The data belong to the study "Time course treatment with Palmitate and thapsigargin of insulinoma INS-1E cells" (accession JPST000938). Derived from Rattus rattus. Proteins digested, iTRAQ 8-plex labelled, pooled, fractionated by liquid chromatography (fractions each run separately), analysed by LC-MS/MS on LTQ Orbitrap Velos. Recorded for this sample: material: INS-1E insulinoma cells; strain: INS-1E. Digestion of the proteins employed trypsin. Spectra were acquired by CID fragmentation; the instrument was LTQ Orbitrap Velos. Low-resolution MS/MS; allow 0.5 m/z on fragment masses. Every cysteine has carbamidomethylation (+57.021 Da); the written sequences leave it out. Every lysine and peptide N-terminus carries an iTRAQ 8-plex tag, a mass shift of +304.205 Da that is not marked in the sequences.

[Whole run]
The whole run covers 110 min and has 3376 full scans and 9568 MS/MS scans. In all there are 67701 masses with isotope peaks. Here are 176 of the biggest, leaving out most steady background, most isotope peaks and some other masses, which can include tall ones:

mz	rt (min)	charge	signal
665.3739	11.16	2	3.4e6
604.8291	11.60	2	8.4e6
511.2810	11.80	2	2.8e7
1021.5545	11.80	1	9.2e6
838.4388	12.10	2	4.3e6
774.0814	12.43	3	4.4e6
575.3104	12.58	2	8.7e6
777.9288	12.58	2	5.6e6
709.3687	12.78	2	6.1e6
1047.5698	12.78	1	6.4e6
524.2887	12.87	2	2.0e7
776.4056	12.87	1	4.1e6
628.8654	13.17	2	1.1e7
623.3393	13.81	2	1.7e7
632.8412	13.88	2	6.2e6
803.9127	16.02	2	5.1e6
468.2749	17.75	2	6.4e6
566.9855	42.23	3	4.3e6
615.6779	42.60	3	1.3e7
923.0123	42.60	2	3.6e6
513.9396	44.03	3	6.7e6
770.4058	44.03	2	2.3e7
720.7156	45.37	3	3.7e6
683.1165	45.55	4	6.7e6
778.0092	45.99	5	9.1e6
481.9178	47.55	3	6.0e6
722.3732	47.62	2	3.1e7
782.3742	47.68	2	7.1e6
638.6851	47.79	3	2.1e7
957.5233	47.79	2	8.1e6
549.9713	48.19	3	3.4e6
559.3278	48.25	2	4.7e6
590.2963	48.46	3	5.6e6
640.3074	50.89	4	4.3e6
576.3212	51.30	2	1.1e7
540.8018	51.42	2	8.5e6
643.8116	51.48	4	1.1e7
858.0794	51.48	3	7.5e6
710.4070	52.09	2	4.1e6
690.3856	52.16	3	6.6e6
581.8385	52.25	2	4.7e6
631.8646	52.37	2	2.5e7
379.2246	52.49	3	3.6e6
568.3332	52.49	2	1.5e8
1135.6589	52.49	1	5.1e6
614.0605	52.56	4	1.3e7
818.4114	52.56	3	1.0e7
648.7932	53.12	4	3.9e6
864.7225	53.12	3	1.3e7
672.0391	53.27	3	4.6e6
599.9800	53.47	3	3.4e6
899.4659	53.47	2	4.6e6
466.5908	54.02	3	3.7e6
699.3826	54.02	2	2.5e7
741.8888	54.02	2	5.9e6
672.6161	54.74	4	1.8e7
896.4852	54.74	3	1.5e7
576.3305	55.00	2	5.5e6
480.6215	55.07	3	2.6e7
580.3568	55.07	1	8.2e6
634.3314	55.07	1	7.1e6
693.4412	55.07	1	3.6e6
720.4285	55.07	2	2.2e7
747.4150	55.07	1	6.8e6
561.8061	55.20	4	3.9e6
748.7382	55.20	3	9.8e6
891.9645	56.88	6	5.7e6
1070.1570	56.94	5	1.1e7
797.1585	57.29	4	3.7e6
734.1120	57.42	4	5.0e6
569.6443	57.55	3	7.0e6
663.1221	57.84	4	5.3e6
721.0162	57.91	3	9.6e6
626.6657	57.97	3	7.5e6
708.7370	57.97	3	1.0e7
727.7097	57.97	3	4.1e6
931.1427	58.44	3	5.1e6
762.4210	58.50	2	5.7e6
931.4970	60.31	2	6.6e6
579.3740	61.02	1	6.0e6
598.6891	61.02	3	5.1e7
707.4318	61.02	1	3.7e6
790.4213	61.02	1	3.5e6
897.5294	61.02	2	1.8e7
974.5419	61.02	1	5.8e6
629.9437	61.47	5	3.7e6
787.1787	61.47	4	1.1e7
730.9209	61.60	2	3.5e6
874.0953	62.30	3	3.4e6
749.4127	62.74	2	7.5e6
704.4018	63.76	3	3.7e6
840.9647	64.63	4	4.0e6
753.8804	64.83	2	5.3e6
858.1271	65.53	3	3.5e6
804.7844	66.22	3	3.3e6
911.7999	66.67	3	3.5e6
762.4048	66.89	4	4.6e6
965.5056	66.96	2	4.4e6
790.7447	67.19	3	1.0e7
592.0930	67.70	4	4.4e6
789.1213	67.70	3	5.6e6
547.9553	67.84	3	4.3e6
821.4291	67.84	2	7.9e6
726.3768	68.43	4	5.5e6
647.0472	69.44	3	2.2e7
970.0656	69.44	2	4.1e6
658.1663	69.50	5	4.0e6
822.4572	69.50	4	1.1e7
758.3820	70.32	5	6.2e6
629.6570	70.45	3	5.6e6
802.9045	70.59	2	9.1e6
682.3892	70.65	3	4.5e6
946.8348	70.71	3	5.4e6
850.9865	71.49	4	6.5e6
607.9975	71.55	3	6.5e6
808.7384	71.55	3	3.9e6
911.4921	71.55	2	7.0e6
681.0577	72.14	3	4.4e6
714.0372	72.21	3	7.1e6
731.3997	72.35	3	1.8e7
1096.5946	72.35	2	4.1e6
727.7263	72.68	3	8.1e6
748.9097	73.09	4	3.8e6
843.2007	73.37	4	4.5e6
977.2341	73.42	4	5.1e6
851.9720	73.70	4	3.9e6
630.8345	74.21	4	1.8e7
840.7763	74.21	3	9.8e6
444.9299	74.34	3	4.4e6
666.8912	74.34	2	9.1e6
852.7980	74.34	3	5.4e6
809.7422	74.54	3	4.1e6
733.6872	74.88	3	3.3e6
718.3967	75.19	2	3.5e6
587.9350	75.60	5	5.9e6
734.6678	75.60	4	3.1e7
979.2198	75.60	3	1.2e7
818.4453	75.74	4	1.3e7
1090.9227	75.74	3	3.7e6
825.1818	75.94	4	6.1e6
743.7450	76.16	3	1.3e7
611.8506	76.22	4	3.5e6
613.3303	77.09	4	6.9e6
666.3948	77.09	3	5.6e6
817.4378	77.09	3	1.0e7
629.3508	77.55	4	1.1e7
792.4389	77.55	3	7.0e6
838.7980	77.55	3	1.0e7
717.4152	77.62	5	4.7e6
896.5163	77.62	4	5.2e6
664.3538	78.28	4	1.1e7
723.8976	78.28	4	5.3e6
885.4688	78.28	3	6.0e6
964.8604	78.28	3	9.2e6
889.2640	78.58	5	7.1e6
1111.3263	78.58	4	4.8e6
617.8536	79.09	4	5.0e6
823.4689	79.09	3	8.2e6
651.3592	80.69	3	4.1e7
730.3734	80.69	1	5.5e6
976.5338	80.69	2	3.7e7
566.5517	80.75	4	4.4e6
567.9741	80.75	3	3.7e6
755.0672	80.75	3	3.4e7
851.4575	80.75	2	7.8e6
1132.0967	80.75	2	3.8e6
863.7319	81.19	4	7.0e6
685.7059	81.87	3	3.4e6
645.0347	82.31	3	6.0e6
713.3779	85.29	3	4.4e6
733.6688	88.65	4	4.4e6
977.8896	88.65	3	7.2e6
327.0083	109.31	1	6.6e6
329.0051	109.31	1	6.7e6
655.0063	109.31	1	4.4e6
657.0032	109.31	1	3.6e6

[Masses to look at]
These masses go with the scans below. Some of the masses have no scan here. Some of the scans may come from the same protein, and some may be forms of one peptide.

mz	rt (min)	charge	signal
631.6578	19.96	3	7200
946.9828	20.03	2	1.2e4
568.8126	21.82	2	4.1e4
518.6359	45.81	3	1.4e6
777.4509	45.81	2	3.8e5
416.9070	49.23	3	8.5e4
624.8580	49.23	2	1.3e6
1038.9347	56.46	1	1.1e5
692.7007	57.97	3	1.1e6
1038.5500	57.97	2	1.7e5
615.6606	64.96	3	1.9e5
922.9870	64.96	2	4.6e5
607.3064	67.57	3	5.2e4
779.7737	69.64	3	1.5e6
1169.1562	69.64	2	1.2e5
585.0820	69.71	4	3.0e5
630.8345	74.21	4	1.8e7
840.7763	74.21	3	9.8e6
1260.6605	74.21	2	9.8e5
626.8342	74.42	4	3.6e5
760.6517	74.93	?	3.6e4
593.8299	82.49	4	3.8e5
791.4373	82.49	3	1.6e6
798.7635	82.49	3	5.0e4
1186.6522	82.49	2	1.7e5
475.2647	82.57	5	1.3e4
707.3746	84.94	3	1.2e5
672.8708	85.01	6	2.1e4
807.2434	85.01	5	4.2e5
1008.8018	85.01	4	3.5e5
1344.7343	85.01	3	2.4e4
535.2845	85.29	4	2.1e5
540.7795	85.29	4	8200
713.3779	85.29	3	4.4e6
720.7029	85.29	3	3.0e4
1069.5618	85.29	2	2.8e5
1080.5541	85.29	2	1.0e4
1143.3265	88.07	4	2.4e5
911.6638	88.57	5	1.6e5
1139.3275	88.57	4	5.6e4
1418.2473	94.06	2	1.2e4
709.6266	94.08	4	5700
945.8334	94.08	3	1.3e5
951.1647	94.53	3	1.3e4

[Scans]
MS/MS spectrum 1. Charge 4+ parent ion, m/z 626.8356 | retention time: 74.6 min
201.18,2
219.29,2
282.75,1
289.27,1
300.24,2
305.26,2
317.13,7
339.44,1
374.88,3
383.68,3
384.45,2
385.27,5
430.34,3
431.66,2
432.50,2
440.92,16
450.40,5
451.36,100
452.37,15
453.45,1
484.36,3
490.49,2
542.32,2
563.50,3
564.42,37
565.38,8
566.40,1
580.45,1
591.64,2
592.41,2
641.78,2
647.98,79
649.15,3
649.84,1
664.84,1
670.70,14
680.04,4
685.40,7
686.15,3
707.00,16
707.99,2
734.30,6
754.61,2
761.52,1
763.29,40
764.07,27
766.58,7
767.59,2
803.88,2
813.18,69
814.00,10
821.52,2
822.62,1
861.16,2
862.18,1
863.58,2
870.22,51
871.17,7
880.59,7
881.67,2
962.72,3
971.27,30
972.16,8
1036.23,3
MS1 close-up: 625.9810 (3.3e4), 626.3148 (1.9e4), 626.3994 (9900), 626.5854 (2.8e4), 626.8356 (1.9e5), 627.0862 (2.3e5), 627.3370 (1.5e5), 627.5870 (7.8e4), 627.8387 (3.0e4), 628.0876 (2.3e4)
Annotated peaks: 451.36 y_1, 564.42 y_2, 766.58 y_3, 880.59 y_4, 440.92 y_4²⁺, 1036.23 y_15²⁺, 707.00 b_10²⁺, 763.29 b_11²⁺, 813.18 b_12²⁺, 870.22 b_13²⁺, 971.27 b_14²⁺, 452.37 y_1 iso1, 565.38 y_2 iso1, 767.59 y_3 iso1, 881.67 y_4 iso1
Top hit: EYTAGREADDIVNW[Oxidation]LK (0.90)
Source protein: Protein disulfide-isomerase (P4hb, P04785, Rattus norvegicus)

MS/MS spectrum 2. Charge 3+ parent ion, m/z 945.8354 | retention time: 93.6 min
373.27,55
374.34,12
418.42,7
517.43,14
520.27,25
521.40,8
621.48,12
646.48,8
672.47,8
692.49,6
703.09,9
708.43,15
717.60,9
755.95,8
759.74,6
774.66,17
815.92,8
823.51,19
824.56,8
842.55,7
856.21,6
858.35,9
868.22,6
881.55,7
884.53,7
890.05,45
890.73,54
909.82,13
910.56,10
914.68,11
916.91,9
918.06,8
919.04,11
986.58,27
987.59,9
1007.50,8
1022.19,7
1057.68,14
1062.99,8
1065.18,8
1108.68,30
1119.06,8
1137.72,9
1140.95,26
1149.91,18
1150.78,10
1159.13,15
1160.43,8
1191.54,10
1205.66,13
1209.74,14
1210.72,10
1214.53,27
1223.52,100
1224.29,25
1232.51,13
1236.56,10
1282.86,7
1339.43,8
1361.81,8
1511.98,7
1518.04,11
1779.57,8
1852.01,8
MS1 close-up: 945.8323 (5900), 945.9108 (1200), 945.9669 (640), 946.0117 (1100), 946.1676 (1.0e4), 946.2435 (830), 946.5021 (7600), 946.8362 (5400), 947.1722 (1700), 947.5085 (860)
Annotated peaks: 373.27 y_3, 520.27 y_4, 621.48 y_5, 708.43 y_6, 823.51 y_7, 986.58 y_8, 1057.68 y_9, 1160.43 y_20²⁺, 1209.74 y_21²⁺, 418.42 b_1, 517.43 b_2, 717.60 b_4, 774.66 b_5, 646.48 b_9²⁺, 703.09 b_10²⁺, 1518.04 b_11, 759.74 b_11²⁺, 890.05 b_13²⁺, 1007.50 b_15²⁺, 1232.51 b_19²⁺, 916.91 b_14-H2O²⁺, 1149.91 b_18-H2O²⁺, 1223.52 b_19-H2O²⁺, 374.34 y_3 iso1, 521.40 y_4 iso1, 824.56 y_7 iso1, 987.59 y_8 iso1
Top hit: LVSIGYPQELLNFAYDSTFPTR (0.99)
Source protein: Cytosolic purine 5'-nucleotidase (Nt5c2, D3ZMY7, Rattus norvegicus)

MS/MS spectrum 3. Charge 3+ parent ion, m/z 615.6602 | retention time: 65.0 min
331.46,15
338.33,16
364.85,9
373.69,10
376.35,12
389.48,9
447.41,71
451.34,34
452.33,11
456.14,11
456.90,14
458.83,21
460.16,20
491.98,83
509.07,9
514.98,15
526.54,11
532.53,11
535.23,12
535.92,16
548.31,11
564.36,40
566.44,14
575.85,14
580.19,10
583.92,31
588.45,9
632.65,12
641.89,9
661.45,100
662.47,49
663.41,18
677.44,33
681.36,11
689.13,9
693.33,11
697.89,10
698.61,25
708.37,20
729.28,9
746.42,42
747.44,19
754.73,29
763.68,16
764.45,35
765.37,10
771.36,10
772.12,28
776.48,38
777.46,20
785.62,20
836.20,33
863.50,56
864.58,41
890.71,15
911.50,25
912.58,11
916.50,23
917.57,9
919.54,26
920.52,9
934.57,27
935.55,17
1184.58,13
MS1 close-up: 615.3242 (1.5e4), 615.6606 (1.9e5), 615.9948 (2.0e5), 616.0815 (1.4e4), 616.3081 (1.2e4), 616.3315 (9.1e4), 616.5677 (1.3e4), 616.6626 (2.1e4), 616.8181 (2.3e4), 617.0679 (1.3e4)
Annotated peaks: 338.33 y_2, 451.34 y_3, 564.36 y_4, 661.45 y_5, 331.46 y_5²⁺, 776.48 y_6, 863.50 y_7, 934.57 y_8, 376.35 b_1, 447.41 b_2, 548.31 b_3, 677.44 b_4, 764.45 b_5, 911.50 b_6, 491.98 b_7²⁺, 535.23 b_8²⁺, 1184.58 b_9, 697.89 b_11²⁺, 754.73 b_12²⁺, 836.20 b_13²⁺, 746.42 b_5-H2O, 583.92 b_9-H2O²⁺, 452.33 y_3 iso1, 662.47 y_5 iso1, 747.44 b_5-H2O iso1, 765.37 b_5 iso1, 777.46 y_6 iso1, 912.58 b_6 iso1, 935.55 y_8 iso1
Top hit: AATESFASDPILYR (0.99)
Source protein: Pyruvate kinase PKM (Pkm, P11980, Rattus norvegicus)

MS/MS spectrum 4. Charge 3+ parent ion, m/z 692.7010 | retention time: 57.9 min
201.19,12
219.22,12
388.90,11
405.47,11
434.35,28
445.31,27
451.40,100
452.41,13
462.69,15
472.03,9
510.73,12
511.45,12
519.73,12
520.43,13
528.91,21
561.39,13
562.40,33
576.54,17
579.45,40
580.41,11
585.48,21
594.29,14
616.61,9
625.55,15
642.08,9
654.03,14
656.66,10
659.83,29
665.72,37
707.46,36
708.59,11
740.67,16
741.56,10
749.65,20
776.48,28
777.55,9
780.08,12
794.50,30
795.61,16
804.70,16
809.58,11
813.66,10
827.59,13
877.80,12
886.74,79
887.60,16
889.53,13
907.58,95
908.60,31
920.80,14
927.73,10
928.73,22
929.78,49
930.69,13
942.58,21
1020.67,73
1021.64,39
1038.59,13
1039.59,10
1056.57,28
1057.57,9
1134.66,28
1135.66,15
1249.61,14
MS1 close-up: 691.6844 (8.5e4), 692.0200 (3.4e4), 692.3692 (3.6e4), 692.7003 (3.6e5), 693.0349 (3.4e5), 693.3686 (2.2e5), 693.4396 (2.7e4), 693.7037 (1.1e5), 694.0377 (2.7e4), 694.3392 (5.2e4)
Annotated peaks: 451.40 y_1, 579.45 y_2, 827.59 y_4, 942.58 y_5, 472.03 y_5²⁺, 1056.57 y_6, 528.91 y_6²⁺, 585.48 y_7²⁺, 642.08 y_8²⁺, 434.35 b_1, 594.29 b_2, 707.46 b_3, 794.50 b_4, 907.58 b_5, 1020.67 b_6, 1134.66 b_7, 625.55 b_8²⁺, 749.65 b_10²⁺, 562.40 y_2-NH3, 809.58 y_4-H2O, 1038.59 y_6-H2O, 776.48 b_4-H2O, 889.53 b_5-H2O, 616.61 b_8-H2O²⁺, 740.67 b_10-H2O²⁺, 804.70 b_11-H2O²⁺, 452.41 y_1 iso1, 580.41 y_2 iso1, 708.59 b_3 iso1, 777.55 b_4-H2O iso1, 795.61 b_4 iso1, 908.60 b_5 iso1, 1021.64 b_6 iso1, 1039.59 y_6-H2O iso1, 1057.57 y_6 iso1, 1135.66 b_7 iso1
Top hit: ECLSLLNDM[Oxidation]TQK (0.99)
Source protein: Nucleoporin NDC1 (Ndc1, Q6AXN4, Rattus norvegicus)

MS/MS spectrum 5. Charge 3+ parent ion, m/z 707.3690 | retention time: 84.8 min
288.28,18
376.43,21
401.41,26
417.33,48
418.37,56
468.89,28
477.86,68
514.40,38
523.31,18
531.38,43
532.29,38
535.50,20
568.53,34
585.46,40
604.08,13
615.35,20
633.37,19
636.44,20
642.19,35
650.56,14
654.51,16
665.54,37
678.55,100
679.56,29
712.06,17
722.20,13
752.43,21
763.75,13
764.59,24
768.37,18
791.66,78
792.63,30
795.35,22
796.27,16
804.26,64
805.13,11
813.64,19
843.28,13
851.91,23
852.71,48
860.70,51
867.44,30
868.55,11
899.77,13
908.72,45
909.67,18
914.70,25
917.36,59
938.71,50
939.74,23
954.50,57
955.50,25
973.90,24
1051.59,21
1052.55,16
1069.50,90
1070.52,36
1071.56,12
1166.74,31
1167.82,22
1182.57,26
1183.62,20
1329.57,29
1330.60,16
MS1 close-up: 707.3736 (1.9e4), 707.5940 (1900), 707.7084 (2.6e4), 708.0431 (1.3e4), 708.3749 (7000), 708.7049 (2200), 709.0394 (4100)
Annotated peaks: 417.33 y_3, 532.29 y_4, 615.35 y_5, 752.43 y_6, 867.44 y_7, 954.50 y_8, 477.86 y_8²⁺, 1069.50 y_9, 535.50 y_9²⁺, 1182.57 y_10, 1329.57 y_11, 665.54 y_11²⁺, 722.20 y_12²⁺, 851.91 y_14²⁺, 568.53 y_14³⁺, 418.37 b_1, 531.38 b_2, 678.55 b_3, 791.66 b_4, 938.71 b_5, 1166.74 b_7, 852.71 b_12²⁺, 973.90 b_14²⁺, 468.89 y_8-H2O²⁺, 650.56 a_3, 795.35 y_13²⁺ or b_11²⁺, 679.56 b_3 iso1, 792.63 b_4 iso1, 868.55 y_7 iso1, 939.74 b_5 iso1, 955.50 y_8 iso1, 1070.52 y_9 iso1, 1167.82 b_7 iso1, 1183.62 y_10 iso1, 1330.60 y_11 iso1
Top hit: ILFIFIDSDHT[Dehydrated]DNQR (0.60); or ILFIFIDSDHTD[Dehydrated]NQR (0.20)
Localization is not certain.
Source protein: Protein disulfide-isomerase (P4hb, P04785, Rattus norvegicus), if the peptide is right

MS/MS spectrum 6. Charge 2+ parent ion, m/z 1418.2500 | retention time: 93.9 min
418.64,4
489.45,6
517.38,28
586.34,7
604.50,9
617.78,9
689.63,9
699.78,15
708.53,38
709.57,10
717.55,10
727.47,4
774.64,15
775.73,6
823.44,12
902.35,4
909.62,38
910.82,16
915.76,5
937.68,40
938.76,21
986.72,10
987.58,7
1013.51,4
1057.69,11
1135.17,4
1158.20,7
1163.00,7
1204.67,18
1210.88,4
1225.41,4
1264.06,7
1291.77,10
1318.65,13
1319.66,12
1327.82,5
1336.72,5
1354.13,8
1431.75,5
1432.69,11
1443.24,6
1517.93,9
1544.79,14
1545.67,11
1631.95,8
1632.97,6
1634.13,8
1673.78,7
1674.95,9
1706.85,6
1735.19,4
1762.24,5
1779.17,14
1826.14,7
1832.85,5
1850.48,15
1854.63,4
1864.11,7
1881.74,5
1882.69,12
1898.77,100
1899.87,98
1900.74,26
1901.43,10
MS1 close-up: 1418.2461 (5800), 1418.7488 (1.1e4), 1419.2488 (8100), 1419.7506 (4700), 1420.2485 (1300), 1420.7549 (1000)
The same neutral mass as scan 2, in a different charge state and at about the same time. The peaks in common include scan 2's b_2, b_4, b_5, b_11, y_6, y_7, y_8 and y_9.
Annotated peaks: 708.53 y_6, 823.44 y_7, 986.72 y_8, 1057.69 y_9, 1204.67 y_10, 1318.65 y_11, 1431.75 y_12, 1544.79 y_13, 1673.78 y_14, 1898.77 y_16, 418.64 b_1, 517.38 b_2, 604.50 b_3, 717.55 b_4, 774.64 b_5, 937.68 b_6, 1163.00 b_8, 1291.77 b_9, 1517.93 b_11, 1631.95 b_12, 1779.17 b_13, 586.34 b_3-H2O, 1762.24 b_13-NH3, 489.45 a_2, 689.63 a_4, 909.62 a_6, 709.57 y_6 iso1, 775.73 b_5 iso1, 938.76 b_6 iso1, 987.58 y_8 iso1, 1319.66 y_11 iso1, 1545.67 y_13 iso1, 1632.97 b_12 iso1, 1674.95 y_14 iso1, 1899.87 y_16 iso1
Top hit: LVSIGYPQELLNFAYDSTFPTR (0.99)
Source protein: Cytosolic purine 5'-nucleotidase (Nt5c2, D3ZMY7, Rattus norvegicus)

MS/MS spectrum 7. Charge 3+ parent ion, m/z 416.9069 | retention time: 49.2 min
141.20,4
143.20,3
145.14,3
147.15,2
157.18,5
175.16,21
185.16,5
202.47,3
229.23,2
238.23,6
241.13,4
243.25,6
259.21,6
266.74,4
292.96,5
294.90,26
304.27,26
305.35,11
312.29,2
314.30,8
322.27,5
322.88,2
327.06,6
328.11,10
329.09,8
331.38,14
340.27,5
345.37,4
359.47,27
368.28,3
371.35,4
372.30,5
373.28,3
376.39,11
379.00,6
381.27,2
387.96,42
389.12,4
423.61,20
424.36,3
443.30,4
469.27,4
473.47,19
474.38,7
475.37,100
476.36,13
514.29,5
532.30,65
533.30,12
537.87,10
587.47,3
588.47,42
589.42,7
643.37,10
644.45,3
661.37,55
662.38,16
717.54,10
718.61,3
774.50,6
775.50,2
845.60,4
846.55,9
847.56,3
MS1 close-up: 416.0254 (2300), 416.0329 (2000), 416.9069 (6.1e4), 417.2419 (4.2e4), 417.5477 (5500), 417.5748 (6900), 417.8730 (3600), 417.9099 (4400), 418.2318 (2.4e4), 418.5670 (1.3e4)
Annotated peaks: 175.16 y_1, 304.27 y_2, 532.30 y_4, 266.74 y_4²⁺, 661.37 y_5, 331.38 y_5²⁺, 774.50 y_6, 387.96 y_6²⁺, 845.60 y_7, 475.37 b_2, 588.47 b_3, 294.90 b_3²⁺, 717.54 b_4, 359.47 b_4²⁺, 846.55 b_5, 473.47 b_6²⁺, 537.87 b_7²⁺, 157.18 y_1-H2O, 643.37 y_5-H2O, 376.39 a_1, 423.61 y_7²⁺ or b_5²⁺, 476.36 b_2 iso1, 533.30 y_4 iso1, 589.42 b_3 iso1, 644.45 y_5-H2O iso1, 662.38 y_5 iso1, 718.61 b_4 iso1, 775.50 y_6 iso1, 847.56 b_5 iso1
Top hit: VALEEVER (0.99)
Source protein: Plectin (Plec, P30427, Rattus norvegicus)

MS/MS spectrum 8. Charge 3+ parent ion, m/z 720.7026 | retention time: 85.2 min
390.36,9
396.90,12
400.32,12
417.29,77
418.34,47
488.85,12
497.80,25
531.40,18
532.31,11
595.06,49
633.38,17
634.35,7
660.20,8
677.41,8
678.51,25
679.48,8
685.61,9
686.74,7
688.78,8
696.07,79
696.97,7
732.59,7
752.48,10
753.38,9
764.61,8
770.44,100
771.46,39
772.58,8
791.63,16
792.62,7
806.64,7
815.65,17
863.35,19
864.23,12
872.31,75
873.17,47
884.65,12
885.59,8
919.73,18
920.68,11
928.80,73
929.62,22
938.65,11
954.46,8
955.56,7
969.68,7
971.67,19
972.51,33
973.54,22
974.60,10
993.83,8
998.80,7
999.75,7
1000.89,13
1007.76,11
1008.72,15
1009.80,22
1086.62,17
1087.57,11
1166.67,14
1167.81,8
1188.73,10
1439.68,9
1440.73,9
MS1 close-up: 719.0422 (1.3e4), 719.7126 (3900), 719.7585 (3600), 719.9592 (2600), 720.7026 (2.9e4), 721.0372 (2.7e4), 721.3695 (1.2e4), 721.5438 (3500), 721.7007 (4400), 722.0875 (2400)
Annotated peaks: 417.29 y_3, 532.31 y_4, 633.38 y_5, 770.44 y_6, 972.51 y_8, 685.61 y_11²⁺, 815.65 y_13²⁺, 531.40 b_2, 678.51 b_3, 791.63 b_4, 938.65 b_5, 1188.73 b_7, 595.06 b_7²⁺, 696.07 b_9²⁺, 764.61 b_10²⁺, 993.83 b_14²⁺, 400.32 y_3-NH3, 752.48 y_6-H2O, 954.46 y_8-H2O, 390.36 a_1, 872.31 y_14²⁺ or b_12²⁺, 634.35 y_5 iso1, 679.48 b_3 iso1, 771.46 y_6 iso1, 792.62 b_4 iso1, 973.54 y_8 iso1
Top hit: ILFIFIDSDHTDNQR with a sodium ion in place of a proton (+21.982 Da) (unlocalised) (0.90)
Source protein: Protein disulfide-isomerase (P4hb, P04785, Rattus norvegicus)

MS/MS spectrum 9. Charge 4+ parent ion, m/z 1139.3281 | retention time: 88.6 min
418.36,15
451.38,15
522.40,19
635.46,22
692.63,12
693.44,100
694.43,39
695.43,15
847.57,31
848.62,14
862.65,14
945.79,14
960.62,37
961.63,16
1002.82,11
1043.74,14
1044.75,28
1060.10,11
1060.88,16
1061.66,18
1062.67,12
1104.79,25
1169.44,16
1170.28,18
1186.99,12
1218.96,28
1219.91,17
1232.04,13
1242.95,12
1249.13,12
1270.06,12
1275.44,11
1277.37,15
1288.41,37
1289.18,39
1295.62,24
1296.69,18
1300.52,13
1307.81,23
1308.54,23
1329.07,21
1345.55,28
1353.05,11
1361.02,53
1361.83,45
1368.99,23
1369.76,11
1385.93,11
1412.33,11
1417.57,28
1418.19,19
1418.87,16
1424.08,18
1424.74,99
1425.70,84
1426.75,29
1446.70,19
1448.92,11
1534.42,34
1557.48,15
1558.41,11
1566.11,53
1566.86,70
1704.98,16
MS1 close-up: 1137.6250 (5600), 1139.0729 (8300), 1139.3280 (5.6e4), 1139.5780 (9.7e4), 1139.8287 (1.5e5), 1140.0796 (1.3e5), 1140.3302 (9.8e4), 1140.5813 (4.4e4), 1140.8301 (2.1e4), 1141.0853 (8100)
Annotated peaks: 451.38 y_1, 522.40 y_2, 635.46 y_3, 862.65 y_5, 1448.92 y_9, 1002.82 y_13²⁺, 1104.79 y_15²⁺, 1169.44 y_16²⁺, 1218.96 y_17²⁺, 1275.44 y_18²⁺, 1361.02 y_20²⁺, 1417.57 y_21²⁺, 1566.11 y_24²⁺, 1288.41 y_31³⁺, 418.36 b_1, 693.44 b_3, 847.57 b_5, 960.62 b_6, 1061.66 b_7, 1295.62 b_9, 1424.74 b_10, 1060.10 b_17²⁺, 1368.99 b_33³⁺, 694.43 b_3 iso1, 848.62 b_5 iso1, 961.63 b_6 iso1, 1062.67 b_7 iso1, 1296.69 b_9 iso1, 1425.70 b_10 iso1
Top hit: ICDPGLTSFEPEALGNLVEGM[Oxidation]DFHRFYFENLLAK (0.99)
Source protein: Calcium/calmodulin-dependent protein kinase type II subunit beta (Camk2b, P08413, Rattus norvegicus)

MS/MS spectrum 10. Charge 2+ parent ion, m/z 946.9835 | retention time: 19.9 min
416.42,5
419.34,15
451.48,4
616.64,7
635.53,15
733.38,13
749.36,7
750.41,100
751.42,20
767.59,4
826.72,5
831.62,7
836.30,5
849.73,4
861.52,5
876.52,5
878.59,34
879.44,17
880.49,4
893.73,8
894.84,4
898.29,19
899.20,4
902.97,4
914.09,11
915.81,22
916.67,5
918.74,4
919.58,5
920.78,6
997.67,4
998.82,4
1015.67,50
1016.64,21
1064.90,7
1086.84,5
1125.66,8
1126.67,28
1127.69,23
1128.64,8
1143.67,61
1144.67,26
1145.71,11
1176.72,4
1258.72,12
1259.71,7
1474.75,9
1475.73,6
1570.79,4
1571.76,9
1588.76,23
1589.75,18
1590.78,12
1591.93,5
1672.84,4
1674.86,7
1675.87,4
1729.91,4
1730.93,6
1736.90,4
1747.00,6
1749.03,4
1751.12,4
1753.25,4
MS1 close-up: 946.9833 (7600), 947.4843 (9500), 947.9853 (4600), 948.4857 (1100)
Annotated peaks: 831.62 y_8, 1015.67 y_10, 1143.67 y_11, 1258.72 y_12, 1474.75 y_14, 419.34 b_1, 635.53 b_3, 750.41 b_4, 878.59 b_5, 1176.72 b_9, 997.67 y_10-H2O, 1125.66 y_11-H2O, 1126.67 y_11-NH3, 733.38 b_4-NH3, 861.52 b_5-NH3, 751.42 b_4 iso1, 879.44 b_5 iso1, 1016.64 y_10 iso1, 1127.69 y_11-NH3 iso1, 1144.67 y_11 iso1, 1475.73 y_14 iso1
Top hit: NSEDQPSGGTTVLQR (0.99)
Source protein: Angiomotin (Amot, A0A0G2JX94, Rattus norvegicus)

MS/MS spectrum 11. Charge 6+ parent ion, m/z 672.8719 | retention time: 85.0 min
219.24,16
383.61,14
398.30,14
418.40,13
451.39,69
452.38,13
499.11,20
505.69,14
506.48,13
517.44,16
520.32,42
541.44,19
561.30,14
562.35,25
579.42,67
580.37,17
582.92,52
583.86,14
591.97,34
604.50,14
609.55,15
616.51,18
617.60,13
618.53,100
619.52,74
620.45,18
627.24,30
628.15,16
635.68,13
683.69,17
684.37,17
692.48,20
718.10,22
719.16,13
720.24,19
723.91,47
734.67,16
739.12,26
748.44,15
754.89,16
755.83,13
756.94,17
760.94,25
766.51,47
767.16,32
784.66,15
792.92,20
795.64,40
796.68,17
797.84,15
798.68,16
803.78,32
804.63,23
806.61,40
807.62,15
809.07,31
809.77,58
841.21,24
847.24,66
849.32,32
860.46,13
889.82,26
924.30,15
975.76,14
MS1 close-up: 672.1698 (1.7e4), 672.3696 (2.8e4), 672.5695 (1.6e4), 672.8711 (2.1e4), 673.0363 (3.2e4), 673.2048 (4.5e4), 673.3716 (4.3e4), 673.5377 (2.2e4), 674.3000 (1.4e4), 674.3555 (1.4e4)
Annotated peaks: 451.39 y_1, 579.42 y_2, 692.48 y_3, 806.61 y_4, 720.24 y_7²⁺, 784.66 y_8²⁺, 849.32 y_9²⁺, 847.24 y_17³⁺, 520.32 b_2, 766.51 b_4, 748.44 b_4-H2O, 452.38 y_1 iso1, 580.37 y_2 iso1, 807.62 y_4 iso1
Top hit: SQVM[Oxidation]DEATALQLQEGLTSIEEVTKNLQK (0.99)
Source protein: Plectin (Plec, P30427, Rattus norvegicus)

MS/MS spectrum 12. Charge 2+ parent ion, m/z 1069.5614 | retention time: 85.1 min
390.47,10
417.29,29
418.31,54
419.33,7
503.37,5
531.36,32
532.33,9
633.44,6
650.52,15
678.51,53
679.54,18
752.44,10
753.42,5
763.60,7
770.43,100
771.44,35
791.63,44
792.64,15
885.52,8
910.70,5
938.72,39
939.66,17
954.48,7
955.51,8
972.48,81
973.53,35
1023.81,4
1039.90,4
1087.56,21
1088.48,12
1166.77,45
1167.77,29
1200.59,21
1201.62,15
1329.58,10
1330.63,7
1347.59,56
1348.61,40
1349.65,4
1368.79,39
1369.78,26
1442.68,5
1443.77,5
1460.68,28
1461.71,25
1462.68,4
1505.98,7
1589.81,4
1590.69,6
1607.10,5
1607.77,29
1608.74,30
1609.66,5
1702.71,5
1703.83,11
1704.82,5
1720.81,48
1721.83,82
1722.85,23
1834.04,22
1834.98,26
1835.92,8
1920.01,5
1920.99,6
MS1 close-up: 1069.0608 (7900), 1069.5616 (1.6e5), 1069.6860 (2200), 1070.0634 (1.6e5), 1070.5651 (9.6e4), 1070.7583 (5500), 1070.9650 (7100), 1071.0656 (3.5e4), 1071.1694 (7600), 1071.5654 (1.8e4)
Against scan 8, the neutral mass is about 21.98 Da lighter. Shared peaks include scan 8's b_2, b_3, b_4, b_5, y_3, y_5, y_6 and y_8. Moved by the same mass: scan 8's b_7 to 1166.77.
Annotated peaks: 417.29 y_3, 633.44 y_5, 770.43 y_6, 885.52 y_7, 972.48 y_8, 1087.56 y_9, 1200.59 y_10, 1347.59 y_11, 1460.68 y_12, 1607.77 y_13, 1720.81 y_14, 418.31 b_1, 531.36 b_2, 678.51 b_3, 791.63 b_4, 938.72 b_5, 1166.77 b_7, 1368.79 b_9, 1505.98 b_10, 1607.10 b_11, 1721.83 b_12, 752.44 y_6-H2O, 954.48 y_8-H2O, 955.51 y_8-NH3, 1329.58 y_11-H2O, 1442.68 y_12-H2O, 1589.81 y_13-H2O, 1590.69 y_13-NH3, 1702.71 y_14-H2O, 390.47 a_1, 503.37 a_2, 650.52 a_3, 763.60 a_4, 910.70 a_5, 1023.81 a_6, 1703.83 y_14-NH3 or b_12-H2O, 419.33 b_1 iso1, 679.54 b_3 iso1, 771.44 y_6 iso1, 792.64 b_4 iso1, 939.66 b_5 iso1, 973.53 y_8 iso1, 1088.48 y_9 iso1, 1167.77 b_7 iso1, 1201.62 y_10 iso1, 1348.61 y_11 iso1, 1369.78 b_9 iso1, 1461.71 y_12 iso1, 1608.74 y_13 iso1, 1722.85 b_12 iso1
Top hit: ILFIFIDSDHTDNQR (0.99)
Source protein: Protein disulfide-isomerase (P4hb, P04785, Rattus norvegicus)

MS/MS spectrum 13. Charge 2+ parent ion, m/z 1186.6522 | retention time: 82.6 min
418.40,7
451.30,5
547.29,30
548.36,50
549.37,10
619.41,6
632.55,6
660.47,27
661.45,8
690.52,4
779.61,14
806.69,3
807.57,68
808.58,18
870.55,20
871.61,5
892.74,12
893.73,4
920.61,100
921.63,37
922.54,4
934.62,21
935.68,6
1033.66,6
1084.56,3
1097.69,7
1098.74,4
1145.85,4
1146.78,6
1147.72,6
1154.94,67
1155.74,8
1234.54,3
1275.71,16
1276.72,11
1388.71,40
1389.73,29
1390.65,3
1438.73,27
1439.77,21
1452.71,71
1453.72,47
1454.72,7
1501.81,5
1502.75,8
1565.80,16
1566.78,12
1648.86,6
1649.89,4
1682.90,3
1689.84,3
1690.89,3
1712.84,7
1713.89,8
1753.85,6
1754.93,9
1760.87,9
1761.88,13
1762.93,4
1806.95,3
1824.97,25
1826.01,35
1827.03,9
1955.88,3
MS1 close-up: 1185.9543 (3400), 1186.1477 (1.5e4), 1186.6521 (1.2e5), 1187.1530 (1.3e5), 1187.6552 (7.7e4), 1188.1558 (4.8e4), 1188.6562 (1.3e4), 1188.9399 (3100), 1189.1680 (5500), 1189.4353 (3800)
Annotated peaks: 451.30 y_1, 548.36 y_2, 619.41 y_3, 690.52 y_4, 934.62 y_6, 1097.69 y_7, 1452.71 y_10, 1565.80 y_11, 1712.84 y_12, 1826.01 y_13, 418.40 b_1, 547.29 b_2, 660.47 b_3, 807.57 b_4, 920.61 b_5, 1146.78 b_7, 1275.71 b_8, 1438.73 b_9, 1682.90 b_11, 1753.85 b_12, 1824.97 b_13, 1806.95 b_13-H2O, 632.55 a_3, 779.61 a_4, 892.74 a_5, 549.37 y_2 iso1, 661.45 b_3 iso1, 808.58 b_4 iso1, 921.63 b_5 iso1, 935.68 y_6 iso1, 1098.74 y_7 iso1, 1147.72 b_7 iso1, 1276.72 b_8 iso1, 1439.77 b_9 iso1, 1453.72 y_10 iso1, 1566.78 y_11 iso1, 1713.89 y_12 iso1, 1827.03 y_13 iso1
Top hit: LELFLPEEYPM[Oxidation]AAPK (0.99)
Source protein: Ubiquitin-conjugating enzyme E2 N (Ube2n, Q9EQX9, Rattus norvegicus)

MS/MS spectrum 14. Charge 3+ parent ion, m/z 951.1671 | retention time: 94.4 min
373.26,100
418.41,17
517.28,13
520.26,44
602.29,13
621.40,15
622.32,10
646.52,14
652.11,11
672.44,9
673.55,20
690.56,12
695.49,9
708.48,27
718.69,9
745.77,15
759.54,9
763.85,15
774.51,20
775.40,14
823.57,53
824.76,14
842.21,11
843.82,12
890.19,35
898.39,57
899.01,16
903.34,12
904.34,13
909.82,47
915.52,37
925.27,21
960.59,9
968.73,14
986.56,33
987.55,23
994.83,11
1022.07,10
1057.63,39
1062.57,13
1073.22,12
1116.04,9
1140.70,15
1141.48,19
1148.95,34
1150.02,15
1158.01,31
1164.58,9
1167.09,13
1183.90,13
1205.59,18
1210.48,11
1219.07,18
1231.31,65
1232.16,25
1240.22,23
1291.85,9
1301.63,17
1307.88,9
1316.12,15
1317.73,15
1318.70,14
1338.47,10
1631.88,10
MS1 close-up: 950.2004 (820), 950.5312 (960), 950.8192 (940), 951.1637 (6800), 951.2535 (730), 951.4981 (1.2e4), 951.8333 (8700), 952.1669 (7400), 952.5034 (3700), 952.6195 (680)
Compared with scan 6, this peptide measures about 15.99 Da heavier. Shared peaks include scan 6's b_1, b_5, y_6, y_7, y_8 and y_9. Shifted by that mass: that scan's b_9 to 1307.88.
Annotated peaks: 373.26 y_3, 520.26 y_4, 621.40 y_5, 708.48 y_6, 823.57 y_7, 986.56 y_8, 1057.63 y_9, 418.41 b_1, 774.51 b_5, 1307.88 b_9, 898.39 b_13²⁺, 1240.22 b_19²⁺, 1301.63 y_11-NH3, 1158.01 b_18-H2O²⁺, 1231.31 b_19-H2O²⁺, 987.55 y_8 iso1
Top hit: LVSIGYP[Oxidation]QELLNFAYDSTFPTR (0.50)
Source protein: Cytosolic purine 5'-nucleotidase (Nt5c2, D3ZMY7, Rattus norvegicus), if the peptide is right

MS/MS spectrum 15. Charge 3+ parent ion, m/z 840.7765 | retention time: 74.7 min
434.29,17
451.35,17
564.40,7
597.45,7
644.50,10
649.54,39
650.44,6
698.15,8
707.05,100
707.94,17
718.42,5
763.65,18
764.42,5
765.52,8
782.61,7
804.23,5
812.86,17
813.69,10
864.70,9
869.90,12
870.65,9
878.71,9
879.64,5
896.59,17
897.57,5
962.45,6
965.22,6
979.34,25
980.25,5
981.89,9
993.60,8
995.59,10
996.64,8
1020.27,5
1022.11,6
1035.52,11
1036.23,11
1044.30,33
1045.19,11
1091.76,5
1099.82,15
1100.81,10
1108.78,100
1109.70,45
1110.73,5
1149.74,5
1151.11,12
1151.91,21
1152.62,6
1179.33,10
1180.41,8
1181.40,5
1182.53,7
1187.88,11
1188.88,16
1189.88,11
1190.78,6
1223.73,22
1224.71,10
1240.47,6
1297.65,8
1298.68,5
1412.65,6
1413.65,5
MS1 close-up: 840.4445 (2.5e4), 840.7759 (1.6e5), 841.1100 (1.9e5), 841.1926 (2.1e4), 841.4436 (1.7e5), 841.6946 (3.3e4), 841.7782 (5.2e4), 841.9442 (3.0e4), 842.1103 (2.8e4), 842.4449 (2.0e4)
Compared with scan 1, the neutral mass is about 15.99 Da heavier. The peaks in common include that scan's b_10²⁺, b_11²⁺, b_12²⁺, b_13²⁺, y_1 and y_2. Shifted by that mass, divided by the ion's charge: that scan's b_14²⁺ to 979.34, y_3 to 782.61, y_4 to 896.59, y_15²⁺ to 1044.30.
Annotated peaks: 451.35 y_1, 564.40 y_2, 782.61 y_3, 896.59 y_4, 995.59 y_5, 1108.78 y_6, 1223.73 y_7, 962.45 y_14²⁺, 1044.30 y_15²⁺, 434.29 b_1, 597.45 b_2, 1182.53 b_8, 1297.65 b_9, 649.54 b_9²⁺, 1412.65 b_10, 707.05 b_10²⁺, 763.65 b_11²⁺, 812.86 b_12²⁺, 869.90 b_13²⁺, 979.34 b_14²⁺, 765.52 y_3-NH3, 1091.76 y_6-NH3, 897.57 y_4 iso1, 996.64 y_5 iso1, 1109.70 y_6 iso1, 1224.71 y_7 iso1, 1298.68 b_9 iso1, 1413.65 b_10 iso1
Top hit: EYTAGREADDIVNW[Dioxidation]LK (0.90)
Source protein: Protein disulfide-isomerase (P4hb, P04785, Rattus norvegicus)

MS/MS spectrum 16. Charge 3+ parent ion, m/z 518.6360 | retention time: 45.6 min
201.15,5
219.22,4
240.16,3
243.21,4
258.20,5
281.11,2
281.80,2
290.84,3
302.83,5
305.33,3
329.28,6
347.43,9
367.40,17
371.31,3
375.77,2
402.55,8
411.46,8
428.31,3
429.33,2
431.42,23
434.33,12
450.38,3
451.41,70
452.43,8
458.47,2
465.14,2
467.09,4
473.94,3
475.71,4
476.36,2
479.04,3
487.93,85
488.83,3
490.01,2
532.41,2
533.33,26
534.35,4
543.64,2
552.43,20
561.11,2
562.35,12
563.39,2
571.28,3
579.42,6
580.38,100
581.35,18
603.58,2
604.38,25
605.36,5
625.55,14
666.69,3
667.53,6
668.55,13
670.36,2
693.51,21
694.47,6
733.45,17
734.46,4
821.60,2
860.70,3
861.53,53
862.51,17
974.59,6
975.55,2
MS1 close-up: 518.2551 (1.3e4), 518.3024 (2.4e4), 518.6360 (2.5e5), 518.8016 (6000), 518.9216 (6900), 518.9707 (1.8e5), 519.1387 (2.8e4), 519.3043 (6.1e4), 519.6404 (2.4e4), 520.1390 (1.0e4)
Annotated peaks: 451.41 y_1, 580.38 y_2, 290.84 y_2²⁺, 693.51 y_3, 347.43 y_3²⁺, 821.60 y_4, 411.46 y_4²⁺, 434.33 b_1, 533.33 b_2, 604.38 b_3, 733.45 b_4, 367.40 b_4²⁺, 861.53 b_5, 431.42 b_5²⁺, 974.59 b_6, 487.93 b_6²⁺, 562.35 y_2-H2O, 452.43 y_1 iso1, 534.35 b_2 iso1, 581.35 y_2 iso1, 605.36 b_3 iso1, 694.47 y_3 iso1, 734.46 b_4 iso1, 862.51 b_5 iso1, 975.55 b_6 iso1
Top hit: EVAEQLEK (0.99)
Source protein: Dolichol-phosphate mannosyltransferase subunit 1 (rCG_32280, A6JXN6, Rattus norvegicus)

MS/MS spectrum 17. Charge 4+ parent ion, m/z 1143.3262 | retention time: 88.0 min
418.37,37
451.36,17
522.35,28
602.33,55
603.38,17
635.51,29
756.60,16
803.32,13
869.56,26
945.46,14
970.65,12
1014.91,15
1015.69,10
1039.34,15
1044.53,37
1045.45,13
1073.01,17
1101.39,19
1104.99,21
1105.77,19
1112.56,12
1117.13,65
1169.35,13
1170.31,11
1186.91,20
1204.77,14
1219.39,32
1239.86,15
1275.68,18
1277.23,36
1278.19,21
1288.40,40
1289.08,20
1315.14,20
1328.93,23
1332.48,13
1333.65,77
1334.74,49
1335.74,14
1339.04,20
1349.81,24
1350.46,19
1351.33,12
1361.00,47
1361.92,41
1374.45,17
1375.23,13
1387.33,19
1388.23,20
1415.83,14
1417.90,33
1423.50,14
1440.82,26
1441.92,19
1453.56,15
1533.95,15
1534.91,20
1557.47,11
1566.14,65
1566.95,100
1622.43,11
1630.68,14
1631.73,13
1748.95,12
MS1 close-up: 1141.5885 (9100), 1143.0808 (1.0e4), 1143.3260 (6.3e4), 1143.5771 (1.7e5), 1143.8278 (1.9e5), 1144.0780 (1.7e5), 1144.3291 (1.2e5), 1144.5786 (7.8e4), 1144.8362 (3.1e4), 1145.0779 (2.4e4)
Annotated peaks: 451.36 y_1, 522.35 y_2, 635.51 y_3, 803.32 y_10²⁺, 1169.35 y_16²⁺, 1332.48 y_19²⁺, 1361.00 y_20²⁺, 1566.14 y_24²⁺, 1044.53 y_24³⁺, 1630.68 y_25²⁺, 418.37 b_1, 1440.82 b_10, 1374.45 b_33³⁺, 945.46 y_21³⁺ or y_12²⁺, 1441.92 b_10 iso1
Top hit: ICDP[Oxidation]GLTSFEPEALGNLVEGM[Oxidation]DFHRFYFENLLAK (0.20); or ICDP[Oxidation]GLTSFEPEALGNLVEGMDFH[Oxidation]RFYFENLLAK (0.15)
Localization is not certain.
Source protein: Calcium/calmodulin-dependent protein kinase type II subunit beta (Camk2b, P08413, Rattus norvegicus), if the peptide is right

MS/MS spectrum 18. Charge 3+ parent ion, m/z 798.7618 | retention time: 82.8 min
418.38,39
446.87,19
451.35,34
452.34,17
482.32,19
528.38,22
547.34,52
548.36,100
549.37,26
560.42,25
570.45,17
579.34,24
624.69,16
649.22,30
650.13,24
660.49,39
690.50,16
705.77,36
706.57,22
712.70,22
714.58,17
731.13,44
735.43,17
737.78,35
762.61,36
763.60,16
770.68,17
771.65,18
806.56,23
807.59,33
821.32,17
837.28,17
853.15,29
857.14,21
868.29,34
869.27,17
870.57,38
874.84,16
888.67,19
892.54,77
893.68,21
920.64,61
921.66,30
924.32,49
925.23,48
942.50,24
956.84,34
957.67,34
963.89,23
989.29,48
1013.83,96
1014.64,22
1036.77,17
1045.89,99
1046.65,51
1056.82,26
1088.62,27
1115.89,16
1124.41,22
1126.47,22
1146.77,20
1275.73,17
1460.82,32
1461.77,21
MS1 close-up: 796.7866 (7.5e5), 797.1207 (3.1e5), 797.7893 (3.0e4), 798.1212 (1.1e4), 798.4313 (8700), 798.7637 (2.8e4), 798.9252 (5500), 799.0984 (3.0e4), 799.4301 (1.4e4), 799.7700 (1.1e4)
Annotated peaks: nothing assigned
Top hit: unknown

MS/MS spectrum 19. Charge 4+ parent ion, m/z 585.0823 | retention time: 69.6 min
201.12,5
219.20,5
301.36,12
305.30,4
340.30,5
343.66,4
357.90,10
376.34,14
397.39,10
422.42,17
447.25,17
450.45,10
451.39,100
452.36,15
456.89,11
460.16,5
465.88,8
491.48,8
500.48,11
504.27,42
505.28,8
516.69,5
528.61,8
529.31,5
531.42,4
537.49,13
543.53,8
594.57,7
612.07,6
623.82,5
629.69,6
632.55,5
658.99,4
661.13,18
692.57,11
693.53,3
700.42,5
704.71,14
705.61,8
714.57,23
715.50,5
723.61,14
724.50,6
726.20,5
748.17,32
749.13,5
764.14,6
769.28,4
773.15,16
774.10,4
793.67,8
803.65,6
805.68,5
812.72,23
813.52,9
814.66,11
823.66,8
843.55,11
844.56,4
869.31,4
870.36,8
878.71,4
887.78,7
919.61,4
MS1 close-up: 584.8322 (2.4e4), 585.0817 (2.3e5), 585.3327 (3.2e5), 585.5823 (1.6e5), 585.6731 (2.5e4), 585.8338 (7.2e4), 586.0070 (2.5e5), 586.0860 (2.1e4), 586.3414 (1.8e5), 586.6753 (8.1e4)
Annotated peaks: 451.39 y_1, 692.57 y_3, 793.67 y_4, 397.39 y_4²⁺, 632.55 y_8²⁺, 661.13 y_9²⁺, 704.71 y_10²⁺, 748.17 y_11²⁺, 812.72 y_12²⁺, 376.34 b_1, 447.25 b_2, 504.27 b_3, 301.36 b_4²⁺, 357.90 b_5²⁺, 843.55 b_6, 422.42 b_6²⁺, 465.88 b_7²⁺, 658.99 b_11²⁺, 723.61 b_12²⁺, 773.15 b_13²⁺, 500.48 b_8-H2O²⁺, 814.66 b_14-H2O²⁺, 714.57 b_5 or b_12-H2O²⁺, 452.36 y_1 iso1, 505.28 b_3 iso1, 693.53 y_3 iso1, 844.56 b_6 iso1
Top hit: AAGPLESSGIEEVTQLK (0.99)
Source protein: Ribosome-binding protein 1 (Rrbp1, F1M853, Rattus norvegicus)

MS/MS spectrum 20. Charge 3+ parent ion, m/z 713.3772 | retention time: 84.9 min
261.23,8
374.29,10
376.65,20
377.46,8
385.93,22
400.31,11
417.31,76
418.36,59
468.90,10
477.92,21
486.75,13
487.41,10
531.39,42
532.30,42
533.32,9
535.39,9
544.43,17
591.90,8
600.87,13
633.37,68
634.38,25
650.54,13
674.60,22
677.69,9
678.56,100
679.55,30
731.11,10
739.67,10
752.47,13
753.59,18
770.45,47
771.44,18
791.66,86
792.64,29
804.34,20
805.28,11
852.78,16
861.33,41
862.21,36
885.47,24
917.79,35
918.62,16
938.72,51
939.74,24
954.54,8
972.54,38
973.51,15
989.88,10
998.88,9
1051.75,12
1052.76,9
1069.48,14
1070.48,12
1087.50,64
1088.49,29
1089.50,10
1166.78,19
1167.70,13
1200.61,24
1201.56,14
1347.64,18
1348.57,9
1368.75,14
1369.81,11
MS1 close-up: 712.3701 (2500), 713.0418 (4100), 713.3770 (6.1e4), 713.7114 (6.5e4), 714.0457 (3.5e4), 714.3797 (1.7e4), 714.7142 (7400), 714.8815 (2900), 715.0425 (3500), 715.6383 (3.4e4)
Same neutral mass as scan 12, at another charge and at about the same time. The peaks in common include scan 12's y_3, y_5, y_6, y_7, y_8, y_9, y_10 and y_11.
Annotated peaks: 417.31 y_3, 532.30 y_4, 633.37 y_5, 770.45 y_6, 385.93 y_6²⁺, 885.47 y_7, 972.54 y_8, 486.75 y_8²⁺, 1087.50 y_9, 544.43 y_9²⁺, 1200.61 y_10, 600.87 y_10²⁺, 1347.64 y_11, 674.60 y_11²⁺, 731.11 y_12²⁺, 531.39 b_2, 678.56 b_3, 791.66 b_4, 938.72 b_5, 1051.75 b_6, 1166.78 b_7, 1368.75 b_9, 753.59 b_10²⁺, 400.31 y_3-NH3, 752.47 y_6-H2O, 477.92 y_8-H2O²⁺, 1069.48 y_9-H2O, 535.39 y_9-H2O²⁺, 591.90 y_10-H2O²⁺, 650.54 a_3, 804.34 b_11²⁺ or y_13²⁺, 852.78 b_12-H2O²⁺ or y_14-NH3²⁺, 861.33 y_14²⁺ or b_12²⁺, 533.32 y_4 iso1, 634.38 y_5 iso1, 679.55 b_3 iso1, 771.44 y_6 iso1, 792.64 b_4 iso1, 939.74 b_5 iso1, 973.51 y_8 iso1, 1052.76 b_6 iso1, 1070.48 y_9-H2O iso1, 1088.49 y_9 iso1, 1167.70 b_7 iso1, 1201.56 y_10 iso1, 1348.57 y_11 iso1, 1369.81 b_9 iso1
Top hit: ILFIFIDSDHTDNQR (0.99)
Source protein: Protein disulfide-isomerase (P4hb, P04785, Rattus norvegicus)

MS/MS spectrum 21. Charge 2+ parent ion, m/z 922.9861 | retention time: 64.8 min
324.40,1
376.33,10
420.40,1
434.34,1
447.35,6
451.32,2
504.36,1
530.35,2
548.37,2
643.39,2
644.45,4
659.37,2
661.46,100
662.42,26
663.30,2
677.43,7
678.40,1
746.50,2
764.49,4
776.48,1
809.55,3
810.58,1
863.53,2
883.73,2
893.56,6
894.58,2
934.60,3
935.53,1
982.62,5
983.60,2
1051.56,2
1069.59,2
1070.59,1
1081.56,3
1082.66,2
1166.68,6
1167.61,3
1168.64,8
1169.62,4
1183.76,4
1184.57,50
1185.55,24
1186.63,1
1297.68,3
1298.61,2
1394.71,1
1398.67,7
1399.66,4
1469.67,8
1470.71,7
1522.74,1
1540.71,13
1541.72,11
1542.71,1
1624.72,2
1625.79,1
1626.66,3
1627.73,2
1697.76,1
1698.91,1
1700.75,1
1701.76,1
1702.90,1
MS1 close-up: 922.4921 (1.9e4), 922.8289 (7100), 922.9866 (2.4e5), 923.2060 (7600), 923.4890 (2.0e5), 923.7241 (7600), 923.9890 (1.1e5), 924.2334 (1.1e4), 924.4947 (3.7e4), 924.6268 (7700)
Same neutral mass as scan 3, in a different charge state and at about the same time. Recurring here: scan 3's b_4, b_5, b_9, y_3, y_5, y_6, y_7 and y_8.
Annotated peaks: 451.32 y_3, 661.46 y_5, 776.48 y_6, 863.53 y_7, 934.60 y_8, 1081.56 y_9, 1168.64 y_10, 1297.68 y_11, 1398.67 y_12, 1469.67 y_13, 376.33 b_1, 447.35 b_2, 548.37 b_3, 677.43 b_4, 764.49 b_5, 982.62 b_7, 1069.59 b_8, 1184.57 b_9, 1394.71 b_11, 643.39 y_5-H2O, 644.45 y_5-NH3, 530.35 b_3-H2O, 659.37 b_4-H2O, 746.50 b_5-H2O, 893.56 b_6-H2O, 1051.56 b_8-H2O, 1166.68 b_9-H2O, 662.42 y_5 iso1, 678.40 b_4 iso1, 894.58 b_6-H2O iso1, 935.53 y_8 iso1, 983.60 b_7 iso1, 1070.59 b_8 iso1, 1082.66 y_9 iso1, 1169.62 y_10 iso1, 1185.55 b_9 iso1, 1298.61 y_11 iso1, 1399.66 y_12 iso1, 1470.71 y_13 iso1
Top hit: AATESFASDPILYR (0.99)
Source protein: Pyruvate kinase PKM (Pkm, P11980, Rattus norvegicus)

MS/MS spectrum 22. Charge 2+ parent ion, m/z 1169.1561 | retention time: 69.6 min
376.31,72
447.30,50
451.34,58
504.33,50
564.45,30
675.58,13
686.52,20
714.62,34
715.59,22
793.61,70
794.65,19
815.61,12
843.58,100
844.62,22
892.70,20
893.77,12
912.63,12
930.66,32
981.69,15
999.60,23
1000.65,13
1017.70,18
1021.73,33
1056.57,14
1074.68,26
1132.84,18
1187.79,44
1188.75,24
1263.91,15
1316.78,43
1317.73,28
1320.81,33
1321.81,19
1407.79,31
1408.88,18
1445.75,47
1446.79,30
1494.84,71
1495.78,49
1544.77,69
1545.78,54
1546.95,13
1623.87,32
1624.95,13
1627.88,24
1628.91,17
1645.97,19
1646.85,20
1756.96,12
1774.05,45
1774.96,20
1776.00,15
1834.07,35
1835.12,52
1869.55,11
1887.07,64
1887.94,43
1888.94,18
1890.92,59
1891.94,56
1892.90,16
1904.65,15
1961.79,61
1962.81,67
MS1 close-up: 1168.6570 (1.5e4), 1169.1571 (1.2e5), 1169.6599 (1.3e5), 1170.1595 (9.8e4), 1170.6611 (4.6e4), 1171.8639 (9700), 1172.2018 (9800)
The same neutral mass as scan 19, in a different charge state and at about the same time. The peaks in common include scan 19's b_1, b_2, b_3, b_6, y_1 and y_4.
Annotated peaks: 451.34 y_1, 564.45 y_2, 793.61 y_4, 892.70 y_5, 1021.73 y_6, 1263.91 y_8, 1320.81 y_9, 1407.79 y_10, 1494.84 y_11, 1623.87 y_12, 1834.07 y_14, 1890.92 y_15, 981.69 y_16²⁺, 376.31 b_1, 447.30 b_2, 504.33 b_3, 714.62 b_5, 843.58 b_6, 930.66 b_7, 1017.70 b_8, 1074.68 b_9, 1187.79 b_10, 1316.78 b_11, 1445.75 b_12, 1544.77 b_13, 1645.97 b_14, 1774.05 b_15, 1887.07 b_16, 675.58 y_3-NH3, 912.63 b_7-H2O, 999.60 b_8-H2O, 1056.57 b_9-H2O, 1627.88 b_14-H2O, 1756.96 b_15-NH3, 686.52 a_5, 815.61 a_6, 794.65 y_4 iso1, 844.62 b_6 iso1, 893.77 y_5 iso1, 1000.65 b_8-H2O iso1, 1188.75 b_10 iso1, 1317.73 b_11 iso1, 1321.81 y_9 iso1, 1408.88 y_10 iso1, 1446.79 b_12 iso1, 1495.78 y_11 iso1, 1545.78 b_13 iso1, 1624.95 y_12 iso1, 1628.91 b_14-H2O iso1, 1646.85 b_14 iso1, 1774.96 b_15 iso1, 1887.94 b_16 iso1, 1891.94 y_15 iso1
Top hit: AAGPLESSGIEEVTQLK (0.99)
Source protein: Ribosome-binding protein 1 (Rrbp1, F1M853, Rattus norvegicus)

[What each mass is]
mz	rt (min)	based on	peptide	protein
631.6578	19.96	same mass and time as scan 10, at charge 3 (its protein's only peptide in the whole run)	NSEDQPSGGTTVLQR	Amot (rests on one peptide)
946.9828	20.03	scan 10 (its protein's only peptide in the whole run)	NSEDQPSGGTTVLQR	Amot (rests on one peptide)
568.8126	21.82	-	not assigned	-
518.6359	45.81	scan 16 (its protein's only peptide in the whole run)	EVAEQLEK	Dolichol-phosphate mannosyltransferase subunit 1 (A6JXN6) (rests on one peptide)
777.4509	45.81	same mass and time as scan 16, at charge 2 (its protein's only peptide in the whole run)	EVAEQLEK	Dolichol-phosphate mannosyltransferase subunit 1 (A6JXN6) (rests on one peptide)
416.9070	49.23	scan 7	VALEEVER	Plec
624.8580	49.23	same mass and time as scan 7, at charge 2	VALEEVER	Plec
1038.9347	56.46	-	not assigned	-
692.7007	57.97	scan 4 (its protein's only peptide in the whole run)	ECLSLLNDM[Oxidation]TQK	Ndc1 (rests on one peptide)
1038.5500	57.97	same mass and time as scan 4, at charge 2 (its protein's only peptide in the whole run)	ECLSLLNDM[Oxidation]TQK	Ndc1 (rests on one peptide)
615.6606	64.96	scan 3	AATESFASDPILYR	Pkm
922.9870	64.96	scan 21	AATESFASDPILYR	Pkm
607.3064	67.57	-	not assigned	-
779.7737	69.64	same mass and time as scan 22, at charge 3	AAGPLESSGIEEVTQLK	Rrbp1
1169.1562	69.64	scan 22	AAGPLESSGIEEVTQLK	Rrbp1
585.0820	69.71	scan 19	AAGPLESSGIEEVTQLK	Rrbp1
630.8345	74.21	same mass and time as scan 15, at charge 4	EYTAGREADDIVNW[Dioxidation]LK	P4hb
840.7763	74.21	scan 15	EYTAGREADDIVNW[Dioxidation]LK	P4hb
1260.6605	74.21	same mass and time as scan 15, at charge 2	EYTAGREADDIVNW[Dioxidation]LK	P4hb
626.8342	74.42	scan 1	EYTAGREADDIVNW[Oxidation]LK	P4hb
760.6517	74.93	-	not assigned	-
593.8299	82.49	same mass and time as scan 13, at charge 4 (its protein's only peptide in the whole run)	LELFLPEEYPM[Oxidation]AAPK	Ube2n (rests on one peptide)
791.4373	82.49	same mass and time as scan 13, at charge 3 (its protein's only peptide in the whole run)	LELFLPEEYPM[Oxidation]AAPK	Ube2n (rests on one peptide)
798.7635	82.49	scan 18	not assigned	-
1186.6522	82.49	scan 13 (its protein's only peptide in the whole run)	LELFLPEEYPM[Oxidation]AAPK	Ube2n (rests on one peptide)
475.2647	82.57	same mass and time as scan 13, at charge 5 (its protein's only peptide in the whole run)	LELFLPEEYPM[Oxidation]AAPK	Ube2n (rests on one peptide)
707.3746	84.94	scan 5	ILFIFIDSDHT[Dehydrated]DNQR (uncertain)	P4hb, if the peptide is right
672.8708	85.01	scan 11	SQVM[Oxidation]DEATALQLQEGLTSIEEVTKNLQK	Plec
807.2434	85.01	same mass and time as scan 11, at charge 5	SQVM[Oxidation]DEATALQLQEGLTSIEEVTKNLQK	Plec
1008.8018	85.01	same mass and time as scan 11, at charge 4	SQVM[Oxidation]DEATALQLQEGLTSIEEVTKNLQK	Plec
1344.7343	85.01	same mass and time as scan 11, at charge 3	SQVM[Oxidation]DEATALQLQEGLTSIEEVTKNLQK	Plec
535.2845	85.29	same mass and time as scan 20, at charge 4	ILFIFIDSDHTDNQR	P4hb
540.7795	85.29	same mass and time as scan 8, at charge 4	ILFIFIDSDHTDNQR with a sodium ion in place of a proton (+21.982 Da) (unlocalised)	P4hb
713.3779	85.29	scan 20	ILFIFIDSDHTDNQR	P4hb
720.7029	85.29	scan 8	ILFIFIDSDHTDNQR with a sodium ion in place of a proton (+21.982 Da); the site is not settled	P4hb
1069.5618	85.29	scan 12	ILFIFIDSDHTDNQR	P4hb
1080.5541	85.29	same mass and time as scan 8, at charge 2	ILFIFIDSDHTDNQR + a sodium ion in place of a proton (+21.982 Da) (site open)	P4hb
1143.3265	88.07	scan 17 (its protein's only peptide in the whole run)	ICDP[Oxidation]GLTSFEPEALGNLVEGM[Oxidation]DFHRFYFENLLAK (only a guess)	Camk2b, if the peptide is right (rests on one peptide)
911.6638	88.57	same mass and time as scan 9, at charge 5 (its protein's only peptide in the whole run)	ICDPGLTSFEPEALGNLVEGM[Oxidation]DFHRFYFENLLAK	Camk2b (rests on one peptide)
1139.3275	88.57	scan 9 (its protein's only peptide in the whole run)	ICDPGLTSFEPEALGNLVEGM[Oxidation]DFHRFYFENLLAK	Camk2b (rests on one peptide)
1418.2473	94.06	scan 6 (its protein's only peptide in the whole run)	LVSIGYPQELLNFAYDSTFPTR	Nt5c2 (rests on one peptide)
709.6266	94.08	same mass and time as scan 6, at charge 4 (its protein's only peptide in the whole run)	LVSIGYPQELLNFAYDSTFPTR	Nt5c2 (rests on one peptide)
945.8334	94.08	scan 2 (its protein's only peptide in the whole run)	LVSIGYPQELLNFAYDSTFPTR	Nt5c2 (rests on one peptide)
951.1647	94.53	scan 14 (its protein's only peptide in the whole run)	LVSIGYP[Oxidation]QELLNFAYDSTFPTR (uncertain)	Nt5c2, if the peptide is right (rests on one peptide)

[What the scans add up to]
- Scans 1, 8, 12, 15 and 20: 2 peptides of Protein disulfide-isomerase (P4hb, P04785, Rattus norvegicus). These scans cover residues 117-132 and 288-302 of its 509 residues. Scan 5 may belong here too.
- Scans 7 and 11: 2 peptides of Plectin (Plec, P30427, Rattus norvegicus). These scans cover residues 2146-2153 and 4040-4067 of its 4687 residues.